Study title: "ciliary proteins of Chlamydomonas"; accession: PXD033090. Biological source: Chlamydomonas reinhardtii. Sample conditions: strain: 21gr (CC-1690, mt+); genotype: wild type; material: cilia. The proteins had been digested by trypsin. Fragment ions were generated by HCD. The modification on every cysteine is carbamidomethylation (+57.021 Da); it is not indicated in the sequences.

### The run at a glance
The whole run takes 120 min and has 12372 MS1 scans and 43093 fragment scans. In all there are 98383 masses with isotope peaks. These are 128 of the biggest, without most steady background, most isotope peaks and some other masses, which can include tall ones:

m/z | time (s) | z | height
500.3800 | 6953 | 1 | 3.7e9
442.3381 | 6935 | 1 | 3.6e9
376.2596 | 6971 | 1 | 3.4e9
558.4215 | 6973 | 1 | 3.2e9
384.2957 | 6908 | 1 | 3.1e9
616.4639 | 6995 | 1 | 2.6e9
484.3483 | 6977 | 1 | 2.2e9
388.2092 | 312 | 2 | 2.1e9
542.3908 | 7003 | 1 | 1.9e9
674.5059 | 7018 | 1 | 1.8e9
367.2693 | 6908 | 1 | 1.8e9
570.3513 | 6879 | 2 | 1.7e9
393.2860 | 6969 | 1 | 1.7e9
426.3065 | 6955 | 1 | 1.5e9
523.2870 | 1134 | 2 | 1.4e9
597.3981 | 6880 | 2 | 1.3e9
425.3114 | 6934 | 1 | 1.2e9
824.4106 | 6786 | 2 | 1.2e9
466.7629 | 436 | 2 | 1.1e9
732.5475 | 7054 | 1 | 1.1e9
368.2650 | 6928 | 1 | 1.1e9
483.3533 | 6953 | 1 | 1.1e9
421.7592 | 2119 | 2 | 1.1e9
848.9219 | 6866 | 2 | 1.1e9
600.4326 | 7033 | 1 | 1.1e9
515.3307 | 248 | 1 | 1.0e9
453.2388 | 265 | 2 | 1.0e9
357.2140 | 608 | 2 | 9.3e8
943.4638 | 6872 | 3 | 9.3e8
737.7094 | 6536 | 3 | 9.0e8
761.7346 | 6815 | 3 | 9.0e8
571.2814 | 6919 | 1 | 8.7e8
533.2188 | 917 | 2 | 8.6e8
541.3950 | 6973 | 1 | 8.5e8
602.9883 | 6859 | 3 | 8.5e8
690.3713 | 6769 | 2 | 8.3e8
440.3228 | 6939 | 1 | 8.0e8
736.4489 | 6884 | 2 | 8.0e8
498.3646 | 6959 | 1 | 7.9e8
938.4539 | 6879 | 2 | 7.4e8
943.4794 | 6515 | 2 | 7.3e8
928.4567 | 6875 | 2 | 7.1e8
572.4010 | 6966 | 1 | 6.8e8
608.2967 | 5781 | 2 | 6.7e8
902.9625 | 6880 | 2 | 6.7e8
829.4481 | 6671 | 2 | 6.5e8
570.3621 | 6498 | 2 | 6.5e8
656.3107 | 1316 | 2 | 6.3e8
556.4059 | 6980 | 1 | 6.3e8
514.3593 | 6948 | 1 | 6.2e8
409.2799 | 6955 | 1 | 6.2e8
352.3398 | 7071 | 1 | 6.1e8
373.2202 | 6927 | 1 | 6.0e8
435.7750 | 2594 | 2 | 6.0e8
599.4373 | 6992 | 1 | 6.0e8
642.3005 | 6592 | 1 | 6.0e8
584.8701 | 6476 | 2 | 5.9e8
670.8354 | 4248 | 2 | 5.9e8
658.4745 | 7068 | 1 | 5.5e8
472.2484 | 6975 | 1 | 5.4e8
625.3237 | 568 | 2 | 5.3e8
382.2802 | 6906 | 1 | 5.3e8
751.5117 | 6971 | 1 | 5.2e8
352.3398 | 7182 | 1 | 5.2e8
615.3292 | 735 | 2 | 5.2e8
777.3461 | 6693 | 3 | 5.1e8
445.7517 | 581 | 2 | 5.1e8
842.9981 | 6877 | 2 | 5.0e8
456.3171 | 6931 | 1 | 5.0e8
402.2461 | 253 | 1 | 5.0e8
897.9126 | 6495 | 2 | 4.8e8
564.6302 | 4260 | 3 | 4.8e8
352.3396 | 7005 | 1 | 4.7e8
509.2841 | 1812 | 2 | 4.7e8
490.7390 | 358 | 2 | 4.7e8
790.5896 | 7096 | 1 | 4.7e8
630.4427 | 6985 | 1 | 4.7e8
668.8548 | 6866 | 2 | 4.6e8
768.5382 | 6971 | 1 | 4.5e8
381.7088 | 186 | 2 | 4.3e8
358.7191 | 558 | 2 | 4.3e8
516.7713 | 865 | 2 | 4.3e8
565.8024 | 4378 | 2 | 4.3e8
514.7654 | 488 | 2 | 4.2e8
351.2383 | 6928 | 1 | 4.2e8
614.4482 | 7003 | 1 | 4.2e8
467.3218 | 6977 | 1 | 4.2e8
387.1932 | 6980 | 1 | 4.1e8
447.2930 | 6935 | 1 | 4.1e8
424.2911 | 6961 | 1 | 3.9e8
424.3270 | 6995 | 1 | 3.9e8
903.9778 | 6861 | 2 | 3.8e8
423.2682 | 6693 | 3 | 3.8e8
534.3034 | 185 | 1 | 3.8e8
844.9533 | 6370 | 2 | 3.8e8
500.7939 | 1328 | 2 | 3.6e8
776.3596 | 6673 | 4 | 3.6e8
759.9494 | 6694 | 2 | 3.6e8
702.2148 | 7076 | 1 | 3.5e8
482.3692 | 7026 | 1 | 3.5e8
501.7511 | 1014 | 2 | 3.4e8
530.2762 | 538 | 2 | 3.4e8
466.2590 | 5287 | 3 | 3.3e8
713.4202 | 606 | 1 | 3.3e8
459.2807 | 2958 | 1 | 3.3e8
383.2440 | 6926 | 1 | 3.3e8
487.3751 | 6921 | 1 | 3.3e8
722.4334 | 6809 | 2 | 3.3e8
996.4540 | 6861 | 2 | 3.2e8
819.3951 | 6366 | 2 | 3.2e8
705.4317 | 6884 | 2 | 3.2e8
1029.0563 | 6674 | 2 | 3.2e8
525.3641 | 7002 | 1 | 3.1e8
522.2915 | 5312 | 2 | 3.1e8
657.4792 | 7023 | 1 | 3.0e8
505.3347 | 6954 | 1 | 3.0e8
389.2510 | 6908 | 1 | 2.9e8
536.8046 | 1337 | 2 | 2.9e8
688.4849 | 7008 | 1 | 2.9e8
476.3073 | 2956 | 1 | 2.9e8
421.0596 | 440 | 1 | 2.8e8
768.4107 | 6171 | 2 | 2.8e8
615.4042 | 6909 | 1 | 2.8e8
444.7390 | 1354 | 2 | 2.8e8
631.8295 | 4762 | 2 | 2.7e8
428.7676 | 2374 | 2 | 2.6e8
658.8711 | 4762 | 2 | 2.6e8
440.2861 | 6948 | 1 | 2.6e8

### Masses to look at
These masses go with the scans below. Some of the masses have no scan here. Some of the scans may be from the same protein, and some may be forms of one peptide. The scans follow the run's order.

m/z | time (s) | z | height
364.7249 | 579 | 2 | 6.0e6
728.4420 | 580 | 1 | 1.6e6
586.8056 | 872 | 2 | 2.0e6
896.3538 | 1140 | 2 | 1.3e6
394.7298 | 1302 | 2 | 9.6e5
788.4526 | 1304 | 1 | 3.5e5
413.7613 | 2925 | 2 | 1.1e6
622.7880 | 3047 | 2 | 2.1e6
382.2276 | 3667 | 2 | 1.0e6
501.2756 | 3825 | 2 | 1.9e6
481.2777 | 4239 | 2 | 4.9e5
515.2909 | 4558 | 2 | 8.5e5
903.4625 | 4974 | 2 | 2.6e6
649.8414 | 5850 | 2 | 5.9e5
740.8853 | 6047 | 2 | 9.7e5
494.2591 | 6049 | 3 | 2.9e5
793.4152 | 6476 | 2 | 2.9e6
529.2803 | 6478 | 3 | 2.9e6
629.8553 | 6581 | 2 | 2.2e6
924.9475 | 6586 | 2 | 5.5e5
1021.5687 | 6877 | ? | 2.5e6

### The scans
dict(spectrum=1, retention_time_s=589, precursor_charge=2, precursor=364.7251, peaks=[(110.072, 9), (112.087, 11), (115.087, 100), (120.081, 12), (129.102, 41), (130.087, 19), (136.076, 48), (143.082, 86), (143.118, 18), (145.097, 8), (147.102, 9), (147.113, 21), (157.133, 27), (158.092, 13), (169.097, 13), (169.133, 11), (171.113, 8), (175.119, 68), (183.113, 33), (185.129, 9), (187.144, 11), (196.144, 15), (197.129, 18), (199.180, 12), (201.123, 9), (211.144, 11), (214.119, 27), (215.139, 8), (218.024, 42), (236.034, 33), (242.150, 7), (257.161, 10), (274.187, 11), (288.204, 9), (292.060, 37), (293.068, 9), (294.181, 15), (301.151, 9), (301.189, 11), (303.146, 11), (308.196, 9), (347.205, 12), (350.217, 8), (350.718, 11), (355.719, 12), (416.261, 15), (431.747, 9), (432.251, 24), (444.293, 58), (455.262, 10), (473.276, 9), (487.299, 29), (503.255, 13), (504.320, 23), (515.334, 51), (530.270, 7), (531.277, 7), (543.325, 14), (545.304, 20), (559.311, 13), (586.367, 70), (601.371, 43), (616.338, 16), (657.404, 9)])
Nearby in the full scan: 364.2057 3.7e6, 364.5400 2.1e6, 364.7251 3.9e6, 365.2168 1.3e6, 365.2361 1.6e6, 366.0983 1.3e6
Matched peaks: 175.119 = y1 | 274.187 = y2 | 444.293 = y4 | 515.334 = y5 | 586.367 = y6 | 657.404 = y7 | 143.082 = b2 | 214.119 = b3 | 455.262 = b6 | 158.092 = y1-NH3 | 257.161 = y2-NH3 | 115.087 = a2 | 355.719 = parent-H2O^2 | 242.150 = int AGL | 112.087 = imm. R-NH3
Peptide call: AAAAGLVR
Confidence: probable, 85%
Also possible: n/a

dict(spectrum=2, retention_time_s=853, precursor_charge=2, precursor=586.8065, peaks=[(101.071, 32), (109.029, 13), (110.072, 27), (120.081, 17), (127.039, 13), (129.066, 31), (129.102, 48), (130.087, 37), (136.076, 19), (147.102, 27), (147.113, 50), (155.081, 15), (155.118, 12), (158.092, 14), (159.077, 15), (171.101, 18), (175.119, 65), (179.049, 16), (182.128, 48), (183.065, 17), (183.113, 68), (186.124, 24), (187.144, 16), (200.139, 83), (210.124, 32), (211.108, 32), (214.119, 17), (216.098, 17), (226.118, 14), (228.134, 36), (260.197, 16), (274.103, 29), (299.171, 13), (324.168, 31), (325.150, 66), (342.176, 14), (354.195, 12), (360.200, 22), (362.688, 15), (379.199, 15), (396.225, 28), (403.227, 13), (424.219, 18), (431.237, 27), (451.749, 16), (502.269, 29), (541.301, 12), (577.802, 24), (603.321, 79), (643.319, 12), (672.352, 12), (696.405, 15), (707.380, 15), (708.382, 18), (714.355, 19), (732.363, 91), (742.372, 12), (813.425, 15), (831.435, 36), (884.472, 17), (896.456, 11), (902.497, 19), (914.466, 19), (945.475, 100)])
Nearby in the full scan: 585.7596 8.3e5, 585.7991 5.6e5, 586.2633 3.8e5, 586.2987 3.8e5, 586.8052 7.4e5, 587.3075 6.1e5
Matched peaks: 175.119 = y1 | 360.200 = y4 | 431.237 = y5 | 502.269 = y6 | 603.321 = y7 | 732.363 = y8 | 831.435 = y9 | 945.475 = y10 | 228.134 = b2 | 342.176 = b3 | 742.372 = b7 | 158.092 = y1-NH3 | 714.355 = y8-H2O | 210.124 = b2-H2O | 211.108 = b2-NH3 | 324.168 = b3-H2O | 325.150 = b3-NH3 | 424.219 = b4-NH3 | 101.071 = a1 | 200.139 = a2 | 577.802 = parent-H2O^2 | 129.066 = int AG | 186.124 = int VN-CO | 214.119 = int VN
Peptide call: QVNVETAAGAGR
Confidence: confident, 99%
Also possible: n/a

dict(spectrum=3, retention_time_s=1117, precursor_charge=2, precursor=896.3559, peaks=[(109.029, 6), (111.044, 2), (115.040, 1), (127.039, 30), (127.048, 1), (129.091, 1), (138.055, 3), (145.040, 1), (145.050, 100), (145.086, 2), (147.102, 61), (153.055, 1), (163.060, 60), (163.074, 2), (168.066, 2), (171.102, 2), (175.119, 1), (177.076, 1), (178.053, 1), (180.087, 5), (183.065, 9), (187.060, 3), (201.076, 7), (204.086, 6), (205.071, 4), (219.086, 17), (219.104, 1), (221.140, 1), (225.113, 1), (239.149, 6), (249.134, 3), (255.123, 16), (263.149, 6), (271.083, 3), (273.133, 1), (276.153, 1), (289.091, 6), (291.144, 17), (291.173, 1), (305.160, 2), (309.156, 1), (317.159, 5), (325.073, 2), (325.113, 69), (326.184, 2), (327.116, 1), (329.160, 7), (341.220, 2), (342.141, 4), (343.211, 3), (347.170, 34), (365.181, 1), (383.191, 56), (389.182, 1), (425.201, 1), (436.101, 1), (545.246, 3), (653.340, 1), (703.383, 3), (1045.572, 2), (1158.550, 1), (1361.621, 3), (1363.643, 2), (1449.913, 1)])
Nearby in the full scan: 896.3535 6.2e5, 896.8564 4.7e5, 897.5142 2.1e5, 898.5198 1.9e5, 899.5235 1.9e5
Matched peaks: no assignments
Peptide call: unknown

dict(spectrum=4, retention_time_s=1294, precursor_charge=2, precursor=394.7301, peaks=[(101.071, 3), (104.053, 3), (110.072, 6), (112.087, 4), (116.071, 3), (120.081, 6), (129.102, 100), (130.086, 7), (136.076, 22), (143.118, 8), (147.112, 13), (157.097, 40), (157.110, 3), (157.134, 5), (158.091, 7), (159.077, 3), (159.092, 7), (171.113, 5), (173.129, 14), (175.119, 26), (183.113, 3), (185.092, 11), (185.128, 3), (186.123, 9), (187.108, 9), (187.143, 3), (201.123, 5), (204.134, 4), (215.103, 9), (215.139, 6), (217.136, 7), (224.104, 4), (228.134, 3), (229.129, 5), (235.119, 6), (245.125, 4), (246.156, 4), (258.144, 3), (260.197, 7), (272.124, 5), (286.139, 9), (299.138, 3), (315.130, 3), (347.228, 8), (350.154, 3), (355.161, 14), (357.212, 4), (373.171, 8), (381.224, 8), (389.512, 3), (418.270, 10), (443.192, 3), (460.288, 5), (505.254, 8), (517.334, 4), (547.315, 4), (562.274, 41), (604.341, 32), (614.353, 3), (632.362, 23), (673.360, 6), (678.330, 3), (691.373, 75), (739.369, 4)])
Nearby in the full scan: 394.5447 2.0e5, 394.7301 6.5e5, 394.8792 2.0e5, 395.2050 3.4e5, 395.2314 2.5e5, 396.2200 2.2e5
Matched peaks: 147.112 = y1 | 260.197 = y2 | 347.228 = y3 | 418.270 = y4 | 517.334 = y5 | 632.362 = y6 | 157.097 = b2 | 272.124 = b3 | 130.086 = y1-NH3 | 201.123 = y4-NH3^2 | 614.353 = y6-H2O | 357.212 = y7-H2O^2 | 129.102 = a2 | 258.144 = int VAS | 286.139 = int DVA | 373.171 = int DVAS
Peptide call: GVDVASIK
Confidence: confident, 99%
Also possible: n/a

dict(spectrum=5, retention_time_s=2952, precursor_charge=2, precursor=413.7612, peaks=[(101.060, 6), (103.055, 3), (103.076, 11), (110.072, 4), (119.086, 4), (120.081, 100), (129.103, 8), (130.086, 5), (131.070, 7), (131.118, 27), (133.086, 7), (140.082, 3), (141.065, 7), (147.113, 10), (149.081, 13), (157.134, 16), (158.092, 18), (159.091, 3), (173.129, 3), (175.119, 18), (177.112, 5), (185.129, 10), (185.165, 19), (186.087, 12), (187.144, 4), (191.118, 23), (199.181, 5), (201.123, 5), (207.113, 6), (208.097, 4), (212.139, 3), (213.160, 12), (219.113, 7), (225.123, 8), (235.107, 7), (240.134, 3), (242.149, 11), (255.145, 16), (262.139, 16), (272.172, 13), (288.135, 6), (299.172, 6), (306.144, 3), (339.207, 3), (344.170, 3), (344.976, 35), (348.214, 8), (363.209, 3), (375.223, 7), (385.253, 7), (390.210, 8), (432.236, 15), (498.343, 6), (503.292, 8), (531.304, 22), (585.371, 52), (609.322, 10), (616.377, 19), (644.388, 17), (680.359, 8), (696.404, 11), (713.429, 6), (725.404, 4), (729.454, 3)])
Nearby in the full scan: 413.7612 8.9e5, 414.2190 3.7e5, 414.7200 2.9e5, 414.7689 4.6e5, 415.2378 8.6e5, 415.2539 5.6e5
Matched peaks: 175.119 = y1 | 272.172 = y2 | 385.253 = y3 | 498.343 = y4 | 585.371 = y5 | 713.429 = y6 | 242.149 = b2 | 158.092 = y1-NH3 | 255.145 = y2-NH3 | 696.404 = y6-NH3 | 348.214 = y6-H2O^2 | 225.123 = b2-NH3
Peptide call: LQSLLPR
Confidence: confident, 99%
Also possible: n/a

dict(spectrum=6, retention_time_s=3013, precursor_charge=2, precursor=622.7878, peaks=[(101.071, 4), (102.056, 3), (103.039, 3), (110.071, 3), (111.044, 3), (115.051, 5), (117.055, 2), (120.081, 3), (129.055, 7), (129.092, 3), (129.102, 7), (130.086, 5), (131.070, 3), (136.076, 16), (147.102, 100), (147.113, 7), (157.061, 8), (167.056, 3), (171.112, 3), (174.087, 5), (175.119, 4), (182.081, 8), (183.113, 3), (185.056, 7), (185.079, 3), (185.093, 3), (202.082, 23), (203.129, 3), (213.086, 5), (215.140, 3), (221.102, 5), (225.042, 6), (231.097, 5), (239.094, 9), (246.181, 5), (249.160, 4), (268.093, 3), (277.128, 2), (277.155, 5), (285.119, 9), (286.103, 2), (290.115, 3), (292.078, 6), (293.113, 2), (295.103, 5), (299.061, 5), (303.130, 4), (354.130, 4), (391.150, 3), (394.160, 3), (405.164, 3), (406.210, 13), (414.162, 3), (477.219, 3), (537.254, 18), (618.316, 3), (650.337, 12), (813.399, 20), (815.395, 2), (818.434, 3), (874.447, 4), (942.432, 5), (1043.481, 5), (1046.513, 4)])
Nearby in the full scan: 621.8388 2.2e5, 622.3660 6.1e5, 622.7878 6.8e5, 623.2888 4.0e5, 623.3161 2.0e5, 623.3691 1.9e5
Matched peaks: 147.113 = y1 | 246.181 = y2 | 406.210 = y3 | 537.254 = y4 | 650.337 = y5 | 813.399 = y6 | 942.432 = y7 | 1043.481 = y8 | 202.082 = b2 | 303.130 = b3 | 129.102 = y1-H2O | 130.086 = y1-NH3 | 185.056 = b2-NH3 | 285.119 = b3-H2O | 286.103 = b3-NH3 | 414.162 = b4-H2O | 174.087 = a2 | 394.160 = int TEY | 405.164 = int IMC | 102.056 = imm. E | 136.076 = imm. Y
Peptide call: SNTEYIMCVK
Confidence: confident, 99%
Also possible: n/a

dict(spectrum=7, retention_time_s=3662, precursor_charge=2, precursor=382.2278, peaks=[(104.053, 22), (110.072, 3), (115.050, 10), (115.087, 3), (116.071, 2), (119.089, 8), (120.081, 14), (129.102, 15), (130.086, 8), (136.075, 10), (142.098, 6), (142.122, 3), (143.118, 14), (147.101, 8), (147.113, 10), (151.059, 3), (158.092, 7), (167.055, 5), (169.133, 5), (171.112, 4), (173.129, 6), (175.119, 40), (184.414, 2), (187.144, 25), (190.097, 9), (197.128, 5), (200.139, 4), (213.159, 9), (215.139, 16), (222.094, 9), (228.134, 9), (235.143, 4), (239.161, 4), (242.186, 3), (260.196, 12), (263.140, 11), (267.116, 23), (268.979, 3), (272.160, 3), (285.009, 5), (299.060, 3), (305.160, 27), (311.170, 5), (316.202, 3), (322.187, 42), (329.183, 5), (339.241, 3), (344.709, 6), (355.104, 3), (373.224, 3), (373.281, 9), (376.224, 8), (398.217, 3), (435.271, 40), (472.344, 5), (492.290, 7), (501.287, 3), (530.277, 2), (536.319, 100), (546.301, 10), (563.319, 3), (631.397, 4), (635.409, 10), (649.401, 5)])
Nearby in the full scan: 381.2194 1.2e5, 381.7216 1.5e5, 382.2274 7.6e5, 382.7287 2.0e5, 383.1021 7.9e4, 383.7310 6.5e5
Matched peaks: 175.119 = y1 | 322.187 = y2 | 435.271 = y3 | 492.290 = y4 | 272.160 = b3 | 329.183 = b4 | 158.092 = y1-NH3 | 305.160 = y2-NH3 | 546.301 = y5-NH3 | 311.170 = b4-H2O | 173.129 = a2 | 373.224 = parent-H2O^2 | 120.081 = imm. F
Peptide call: LSAGLFR
Confidence: likely, 70%
Also possible: n/a

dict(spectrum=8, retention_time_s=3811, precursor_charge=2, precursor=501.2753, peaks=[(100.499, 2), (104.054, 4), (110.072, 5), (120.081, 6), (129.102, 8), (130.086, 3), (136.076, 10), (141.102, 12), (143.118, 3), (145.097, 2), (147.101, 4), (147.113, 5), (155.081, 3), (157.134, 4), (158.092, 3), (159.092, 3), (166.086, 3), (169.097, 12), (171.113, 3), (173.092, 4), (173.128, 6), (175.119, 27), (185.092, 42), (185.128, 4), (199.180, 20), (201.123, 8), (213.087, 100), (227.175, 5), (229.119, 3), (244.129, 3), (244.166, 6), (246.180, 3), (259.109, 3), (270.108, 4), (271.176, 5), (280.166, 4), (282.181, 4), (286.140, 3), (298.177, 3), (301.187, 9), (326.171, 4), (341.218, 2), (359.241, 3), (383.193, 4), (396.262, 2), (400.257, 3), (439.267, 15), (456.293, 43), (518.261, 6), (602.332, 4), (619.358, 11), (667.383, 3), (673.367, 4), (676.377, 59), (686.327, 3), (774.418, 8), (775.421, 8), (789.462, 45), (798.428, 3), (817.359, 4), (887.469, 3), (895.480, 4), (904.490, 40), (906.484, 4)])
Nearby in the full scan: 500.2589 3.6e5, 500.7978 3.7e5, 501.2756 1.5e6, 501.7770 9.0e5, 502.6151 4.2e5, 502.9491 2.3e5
Matched peaks: no assignments
Peptide call: no confident match

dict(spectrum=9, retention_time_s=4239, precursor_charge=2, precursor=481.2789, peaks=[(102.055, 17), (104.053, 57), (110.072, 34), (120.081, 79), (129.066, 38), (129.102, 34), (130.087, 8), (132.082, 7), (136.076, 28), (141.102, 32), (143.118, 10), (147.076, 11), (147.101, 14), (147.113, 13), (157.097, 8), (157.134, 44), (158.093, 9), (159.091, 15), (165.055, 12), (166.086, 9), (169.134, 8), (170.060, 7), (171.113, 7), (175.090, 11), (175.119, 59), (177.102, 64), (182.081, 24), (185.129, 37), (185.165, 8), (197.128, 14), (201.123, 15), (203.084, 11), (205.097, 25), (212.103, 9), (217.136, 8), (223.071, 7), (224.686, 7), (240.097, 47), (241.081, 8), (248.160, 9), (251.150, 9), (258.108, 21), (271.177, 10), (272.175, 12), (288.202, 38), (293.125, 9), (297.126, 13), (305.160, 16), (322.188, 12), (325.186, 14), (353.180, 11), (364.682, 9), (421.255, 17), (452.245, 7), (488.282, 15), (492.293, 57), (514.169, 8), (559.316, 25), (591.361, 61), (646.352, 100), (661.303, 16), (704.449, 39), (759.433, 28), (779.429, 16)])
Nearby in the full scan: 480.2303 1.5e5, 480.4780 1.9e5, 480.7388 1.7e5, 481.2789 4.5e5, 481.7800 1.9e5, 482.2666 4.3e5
Matched peaks: 175.119 = y1 | 322.188 = y2 | 421.255 = y3 | 492.293 = y4 | 591.361 = y5 | 704.449 = y6 | 258.108 = b2 | 158.093 = y1-NH3 | 305.160 = y2-NH3 | 240.097 = b2-H2O | 241.081 = b2-NH3 | 353.180 = b3-H2O | 102.055 = a1 | 120.081 = imm. F
Peptide call: EQIVAVFR
Confidence: confident, 99%
Also possible: n/a

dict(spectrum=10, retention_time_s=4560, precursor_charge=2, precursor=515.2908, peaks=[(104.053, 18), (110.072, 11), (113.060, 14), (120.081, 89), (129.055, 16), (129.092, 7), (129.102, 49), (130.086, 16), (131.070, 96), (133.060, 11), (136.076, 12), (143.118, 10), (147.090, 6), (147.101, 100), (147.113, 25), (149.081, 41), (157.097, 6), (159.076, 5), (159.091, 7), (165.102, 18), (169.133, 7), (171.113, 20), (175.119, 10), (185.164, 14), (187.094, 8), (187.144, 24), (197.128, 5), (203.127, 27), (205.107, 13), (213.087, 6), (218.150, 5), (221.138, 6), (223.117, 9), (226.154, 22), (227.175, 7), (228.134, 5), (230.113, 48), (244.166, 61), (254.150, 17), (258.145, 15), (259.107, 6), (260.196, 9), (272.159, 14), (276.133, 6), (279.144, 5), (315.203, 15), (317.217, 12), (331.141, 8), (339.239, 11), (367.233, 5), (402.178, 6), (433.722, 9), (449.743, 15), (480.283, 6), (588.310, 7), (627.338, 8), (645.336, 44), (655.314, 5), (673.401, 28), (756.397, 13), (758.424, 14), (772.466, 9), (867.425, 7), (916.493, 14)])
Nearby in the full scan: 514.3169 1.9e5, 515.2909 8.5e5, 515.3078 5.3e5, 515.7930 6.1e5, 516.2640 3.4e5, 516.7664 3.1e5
Matched peaks: 147.113 = y1 | 244.166 = y2 | 315.203 = y3 | 588.310 = y5 | 645.336 = y6 | 758.424 = y7 | 916.493 = y9 | 171.113 = b2 | 272.159 = b3 | 129.102 = y1-H2O | 130.086 = y1-NH3 | 226.154 = y2-H2O | 449.743 = y9-H2O^2 | 254.150 = b3-H2O | 367.233 = b4-H2O | 143.118 = a2 | 258.145 = int LGS | 331.141 = int GSW | 402.178 = int GSWA | 159.091 = imm. W
Peptide call: LGTLGSWAPK
Confidence: confident, 99%
Also possible: n/a

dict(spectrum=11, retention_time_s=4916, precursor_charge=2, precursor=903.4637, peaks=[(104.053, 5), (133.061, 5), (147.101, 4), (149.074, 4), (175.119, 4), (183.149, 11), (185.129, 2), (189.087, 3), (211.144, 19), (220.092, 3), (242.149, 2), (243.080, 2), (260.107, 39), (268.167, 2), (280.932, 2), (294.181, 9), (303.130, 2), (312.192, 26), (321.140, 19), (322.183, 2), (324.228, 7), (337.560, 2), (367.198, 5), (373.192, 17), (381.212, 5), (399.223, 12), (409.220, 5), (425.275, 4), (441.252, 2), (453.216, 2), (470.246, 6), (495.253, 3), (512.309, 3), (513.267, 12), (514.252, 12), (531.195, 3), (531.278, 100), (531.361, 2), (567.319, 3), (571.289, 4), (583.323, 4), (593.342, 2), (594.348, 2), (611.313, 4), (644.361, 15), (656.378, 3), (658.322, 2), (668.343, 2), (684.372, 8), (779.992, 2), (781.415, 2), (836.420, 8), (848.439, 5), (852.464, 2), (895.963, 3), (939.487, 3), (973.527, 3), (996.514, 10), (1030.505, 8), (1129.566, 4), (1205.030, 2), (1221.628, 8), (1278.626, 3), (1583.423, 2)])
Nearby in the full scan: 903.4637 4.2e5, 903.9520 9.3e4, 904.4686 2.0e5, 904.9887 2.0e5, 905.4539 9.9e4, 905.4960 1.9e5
Matched peaks: 175.119 = y1 | 322.183 = y2 | 409.220 = y3 | 593.342 = y5 | 781.415 = y7 | 852.464 = y8 | 939.487 = y9 | 996.514 = y10 | 1221.628 = y13 | 611.313 = y13^2 | 1278.626 = y14 | 668.343 = y15^2 | 185.129 = b2 | 242.149 = b3 | 453.216 = b6-NH3 | 594.348 = y5 M+1
Peptide call: IAGGGNGGPGAGSASTALSFR selected as M+1
Confidence: probable, 85%
Also possible: n/a

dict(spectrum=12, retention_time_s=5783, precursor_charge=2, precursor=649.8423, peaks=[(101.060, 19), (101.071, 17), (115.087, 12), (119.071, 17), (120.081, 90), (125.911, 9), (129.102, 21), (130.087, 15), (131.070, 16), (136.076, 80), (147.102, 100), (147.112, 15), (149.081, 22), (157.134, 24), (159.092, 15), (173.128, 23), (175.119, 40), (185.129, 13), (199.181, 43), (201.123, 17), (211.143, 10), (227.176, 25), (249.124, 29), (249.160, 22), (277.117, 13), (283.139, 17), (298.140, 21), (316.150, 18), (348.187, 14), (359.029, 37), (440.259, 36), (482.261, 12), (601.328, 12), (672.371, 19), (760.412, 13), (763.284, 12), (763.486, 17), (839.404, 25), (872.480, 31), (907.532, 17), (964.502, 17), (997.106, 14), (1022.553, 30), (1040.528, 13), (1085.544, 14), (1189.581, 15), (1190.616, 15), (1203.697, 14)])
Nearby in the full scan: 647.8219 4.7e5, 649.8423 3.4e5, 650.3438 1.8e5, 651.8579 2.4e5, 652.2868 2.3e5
Matched peaks: 175.119 = y1 | 440.259 = y4 | 763.486 = y7 | 907.532 = y9 | 1022.553 = y10 | 277.117 = b2 | 249.124 = a2 | 120.081 = imm. F
Peptide call: FEDGSLPLPPAR
Confidence: probable, 90%
Also possible: n/a

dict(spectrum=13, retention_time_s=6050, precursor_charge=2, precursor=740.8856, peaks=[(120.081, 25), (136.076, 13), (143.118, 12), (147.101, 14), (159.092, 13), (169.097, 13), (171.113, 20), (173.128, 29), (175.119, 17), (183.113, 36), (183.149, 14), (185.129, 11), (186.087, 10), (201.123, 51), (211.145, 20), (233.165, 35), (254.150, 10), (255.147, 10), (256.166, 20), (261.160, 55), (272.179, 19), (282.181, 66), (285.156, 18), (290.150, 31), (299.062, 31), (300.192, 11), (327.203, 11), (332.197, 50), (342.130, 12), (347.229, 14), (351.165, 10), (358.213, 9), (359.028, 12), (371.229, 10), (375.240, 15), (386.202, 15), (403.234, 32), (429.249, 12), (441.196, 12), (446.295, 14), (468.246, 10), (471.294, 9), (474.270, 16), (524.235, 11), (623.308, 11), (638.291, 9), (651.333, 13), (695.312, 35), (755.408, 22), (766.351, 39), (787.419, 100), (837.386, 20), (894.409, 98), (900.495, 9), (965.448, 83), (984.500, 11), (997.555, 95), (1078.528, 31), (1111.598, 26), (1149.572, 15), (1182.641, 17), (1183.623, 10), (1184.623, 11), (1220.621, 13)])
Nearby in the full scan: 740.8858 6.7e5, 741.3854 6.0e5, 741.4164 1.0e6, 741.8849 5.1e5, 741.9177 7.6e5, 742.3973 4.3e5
Matched peaks: 175.119 = y1 | 638.291 = y6 | 695.312 = y7 | 766.351 = y8 | 837.386 = y9 | 894.409 = y10 | 965.448 = y11 | 1078.528 = y12 | 1149.572 = y13 | 261.160 = b2 | 332.197 = b3 | 403.234 = b4 | 233.165 = a2 | 375.240 = a4 | 256.166 = int AAL | 290.150 = int FAA | 327.203 = int AALA | 120.081 = imm. F
Peptide call: LFAALAGAAGSSGMTR
Confidence: confident, 99%
Also possible: n/a
Probable second peptide in the scan: VTVANPLPEDVTVK (2+, m/z 741.42): 201.123 = b2 | 300.192 = b3 | 347.229 = y3 | 371.229 = b4 | 446.295 = y4 | 787.419 = y7 | 997.555 = y9 | 1111.598 = y10 | 1182.641 = y11

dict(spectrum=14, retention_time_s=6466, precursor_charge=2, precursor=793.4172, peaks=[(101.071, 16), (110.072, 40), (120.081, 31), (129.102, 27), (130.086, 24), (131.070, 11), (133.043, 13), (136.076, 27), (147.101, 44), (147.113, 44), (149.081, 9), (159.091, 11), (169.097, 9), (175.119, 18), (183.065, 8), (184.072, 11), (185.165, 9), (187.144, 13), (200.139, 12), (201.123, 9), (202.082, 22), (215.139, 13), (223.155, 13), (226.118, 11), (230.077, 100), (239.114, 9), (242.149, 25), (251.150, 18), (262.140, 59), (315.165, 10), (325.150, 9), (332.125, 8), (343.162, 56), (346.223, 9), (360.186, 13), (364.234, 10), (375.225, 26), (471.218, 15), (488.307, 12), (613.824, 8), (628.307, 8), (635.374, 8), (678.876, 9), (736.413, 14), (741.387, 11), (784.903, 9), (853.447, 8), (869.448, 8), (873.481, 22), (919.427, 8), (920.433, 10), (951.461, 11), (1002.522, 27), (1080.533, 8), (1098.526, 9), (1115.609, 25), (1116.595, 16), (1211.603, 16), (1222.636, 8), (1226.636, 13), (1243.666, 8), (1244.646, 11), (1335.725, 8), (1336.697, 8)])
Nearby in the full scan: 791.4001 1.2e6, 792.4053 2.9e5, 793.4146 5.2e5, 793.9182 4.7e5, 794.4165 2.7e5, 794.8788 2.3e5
Matched peaks: 147.113 = y1 | 262.140 = y2 | 375.225 = y3 | 488.307 = y4 | 635.374 = y5 | 736.413 = y6 | 873.481 = y7 | 1002.522 = y8 | 1115.609 = y9 | 1243.666 = y10 | 678.876 = y11^2 | 230.077 = b2 | 343.162 = b3 | 471.218 = b4 | 951.461 = b8 | 1098.526 = b9 | 1211.603 = b10 | 129.102 = y1-H2O | 130.086 = y1-NH3 | 1226.636 = y10-NH3 | 613.824 = y10-NH3^2 | 325.150 = b3-H2O | 202.082 = a2 | 315.165 = a3 | 784.903 = parent-NH3^2 | 239.114 = int HT | 242.149 = int LQ | 101.071 = imm. Q | 110.072 = imm. H | 120.081 = imm. F
Peptide call: NDLQLEHTFLLDK
Confidence: confident, 99%
Also possible: n/a

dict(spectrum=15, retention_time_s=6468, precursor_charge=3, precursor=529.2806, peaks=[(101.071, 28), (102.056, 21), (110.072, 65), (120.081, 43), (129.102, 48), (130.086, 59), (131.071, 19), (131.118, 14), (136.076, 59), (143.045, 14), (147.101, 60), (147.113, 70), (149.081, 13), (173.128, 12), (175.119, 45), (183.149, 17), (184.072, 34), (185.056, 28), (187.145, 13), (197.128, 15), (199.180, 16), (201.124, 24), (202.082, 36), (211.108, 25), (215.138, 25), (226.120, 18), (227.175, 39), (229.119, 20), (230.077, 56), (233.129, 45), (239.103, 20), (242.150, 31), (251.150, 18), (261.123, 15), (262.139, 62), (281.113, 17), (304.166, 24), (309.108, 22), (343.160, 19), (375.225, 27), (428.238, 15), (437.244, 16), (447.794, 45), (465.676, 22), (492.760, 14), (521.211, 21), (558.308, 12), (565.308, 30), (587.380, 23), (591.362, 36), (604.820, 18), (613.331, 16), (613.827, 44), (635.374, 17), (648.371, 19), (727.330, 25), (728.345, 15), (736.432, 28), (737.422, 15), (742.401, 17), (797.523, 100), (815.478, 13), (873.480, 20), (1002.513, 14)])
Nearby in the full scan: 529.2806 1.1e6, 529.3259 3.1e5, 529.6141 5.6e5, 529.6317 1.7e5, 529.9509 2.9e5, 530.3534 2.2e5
The same neutral mass as scan 14, in a different charge state and at about the same time. The peaks in common include scan 14's b2, b3, y1, y2, y3, y5, y7 and y8.
Matched peaks: 147.113 = y1 | 262.139 = y2 | 375.225 = y3 | 635.374 = y5 | 736.432 = y6 | 873.480 = y7 | 437.244 = y7^2 | 1002.513 = y8 | 558.308 = y9^2 | 230.077 = b2 | 343.160 = b3 | 129.102 = y1-H2O | 130.086 = y1-NH3 | 428.238 = y7-H2O^2 | 492.760 = y8-H2O^2 | 613.331 = y10-H2O^2 | 613.827 = y10-NH3^2 | 202.082 = a2 | 101.071 = imm. Q | 102.056 = imm. E | 110.072 = imm. H | 120.081 = imm. F
Peptide call: NDLQLEHTFLLDK
Confidence: confident, 99%
Also possible: n/a

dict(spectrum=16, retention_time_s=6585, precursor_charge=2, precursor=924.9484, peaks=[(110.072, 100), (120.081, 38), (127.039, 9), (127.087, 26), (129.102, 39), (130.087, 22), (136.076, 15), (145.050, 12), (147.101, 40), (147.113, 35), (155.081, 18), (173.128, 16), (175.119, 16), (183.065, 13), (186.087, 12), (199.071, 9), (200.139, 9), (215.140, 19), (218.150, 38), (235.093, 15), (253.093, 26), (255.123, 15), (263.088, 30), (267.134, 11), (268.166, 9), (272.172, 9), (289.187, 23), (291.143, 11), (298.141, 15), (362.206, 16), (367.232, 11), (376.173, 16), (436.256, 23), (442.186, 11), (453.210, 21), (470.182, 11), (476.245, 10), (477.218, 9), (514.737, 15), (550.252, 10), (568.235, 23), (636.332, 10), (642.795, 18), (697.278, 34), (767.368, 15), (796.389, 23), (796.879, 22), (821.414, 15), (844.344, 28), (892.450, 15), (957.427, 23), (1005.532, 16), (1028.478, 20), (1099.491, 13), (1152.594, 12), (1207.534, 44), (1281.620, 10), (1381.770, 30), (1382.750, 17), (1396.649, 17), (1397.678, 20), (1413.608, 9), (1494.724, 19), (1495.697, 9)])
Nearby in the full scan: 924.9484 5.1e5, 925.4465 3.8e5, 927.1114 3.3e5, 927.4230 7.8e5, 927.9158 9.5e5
Matched peaks: 147.113 = y1 | 218.150 = y2 | 289.187 = y3 | 436.256 = y4 | 636.332 = y6 | 821.414 = y8 | 892.450 = y9 | 1005.532 = y10 | 1152.594 = y11 | 767.368 = y14^2 | 453.210 = b4 | 568.235 = b5 | 697.278 = b6 | 844.344 = b7 | 957.427 = b8 | 1028.478 = b9 | 514.737 = b9^2 | 1099.491 = b10 | 550.252 = b10^2 | 642.795 = b12^2 | 1413.608 = b13 | 129.102 = y1-H2O | 130.087 = y1-NH3 | 200.139 = y2-H2O | 199.071 = b2-H2O | 298.141 = b3-H2O | 186.087 = int AN | 253.093 = int HD | 110.072 = imm. H | 120.081 = imm. F
Peptide call: [+42.0106]-SSVHDEFLAANAEFAAK
Confidence: confident, 99%
Also possible: n/a

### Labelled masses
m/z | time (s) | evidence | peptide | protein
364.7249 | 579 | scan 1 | AAAAGLVR | Ion transport domain-containing protein (A0A2K3DEN8)
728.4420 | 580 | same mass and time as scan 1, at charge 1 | AAAAGLVR | Ion transport domain-containing protein (A0A2K3DEN8)
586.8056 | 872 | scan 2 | QVNVETAAGAGR | YdbS-like PH domain-containing protein (A0A2K3E6F2)
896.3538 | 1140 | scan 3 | no label | -
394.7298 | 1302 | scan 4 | GVDVASIK | Uncharacterized protein (A0A2K3CNV7)
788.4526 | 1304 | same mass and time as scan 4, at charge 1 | GVDVASIK | Uncharacterized protein (A0A2K3CNV7)
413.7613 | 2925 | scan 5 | LQSLLPR | Uncharacterized protein (A0A2K3CNV7)
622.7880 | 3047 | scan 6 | SNTEYIMCVK | Fibronectin type-III domain-containing protein (A0A2K3DI75)
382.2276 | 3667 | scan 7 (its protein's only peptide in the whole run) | LSAGLFR (uncertain) | Peptidase M11 gametolysin domain-containing protein (A0A2K3DX32), if the peptide is right (rests on one peptide)
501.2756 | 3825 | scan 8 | no label | -
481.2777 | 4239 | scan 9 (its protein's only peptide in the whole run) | EQIVAVFR | Uncharacterized protein (A0A2K3DZP0) (rests on one peptide)
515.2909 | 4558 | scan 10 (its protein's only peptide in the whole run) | LGTLGSWAPK | Pentacotripeptide-repeat region of PRORP domain-containing protein (A0A2K3E8H3) (rests on one peptide)
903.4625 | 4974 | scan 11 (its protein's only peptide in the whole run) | IAGGGNGGPGAGSASTALSFR selected as M+1 | Pentacotripeptide-repeat region of PRORP domain-containing protein (A0A2K3E8H3) (rests on one peptide)
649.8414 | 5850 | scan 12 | FEDGSLPLPPAR | Translocation and assembly module TamB C-terminal domain-containing protein (A0A2K3DSC4)
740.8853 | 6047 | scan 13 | LFAALAGAAGSSGMTR | Uncharacterized protein (A0A2K3CNV7)
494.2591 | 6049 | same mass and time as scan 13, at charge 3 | LFAALAGAAGSSGMTR | Uncharacterized protein (A0A2K3CNV7)
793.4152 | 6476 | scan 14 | NDLQLEHTFLLDK | Fibronectin type-III domain-containing protein (A0A2K3DI75)
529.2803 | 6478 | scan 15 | NDLQLEHTFLLDK | Fibronectin type-III domain-containing protein (A0A2K3DI75)
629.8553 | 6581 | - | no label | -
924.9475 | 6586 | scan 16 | [+42.0106]-SSVHDEFLAANAEFAAK | Translocation and assembly module TamB C-terminal domain-containing protein (A0A2K3DSC4)
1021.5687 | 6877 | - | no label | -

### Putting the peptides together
- Scans 4, 5 and 13: 3 peptides of Uncharacterized protein (CHLRE_17g700200v5, A0A2K3CNV7). These scans cover residues 358-365 and 509-531 of its 539 residues.
- Scans 6, 14 and 15: 2 peptides of Fibronectin type-III domain-containing protein (CHLRE_08g383101v5, A0A2K3DI75). These scans cover residues 30-42 and 133-142 of its 162 residues.
- Scans 10 and 11: 2 peptides of Pentacotripeptide-repeat region of PRORP domain-containing protein (CHLRE_01g068012v5, A0A2K3E8H3). These scans cover residues 438-447 and 593-613 of its 861 residues.
- Scans 12 and 16: 2 peptides of Translocation and assembly module TamB C-terminal domain-containing protein (CHLRE_05g243150v5, A0A2K3DSC4). These scans cover residues 2-30 of its 2647 residues.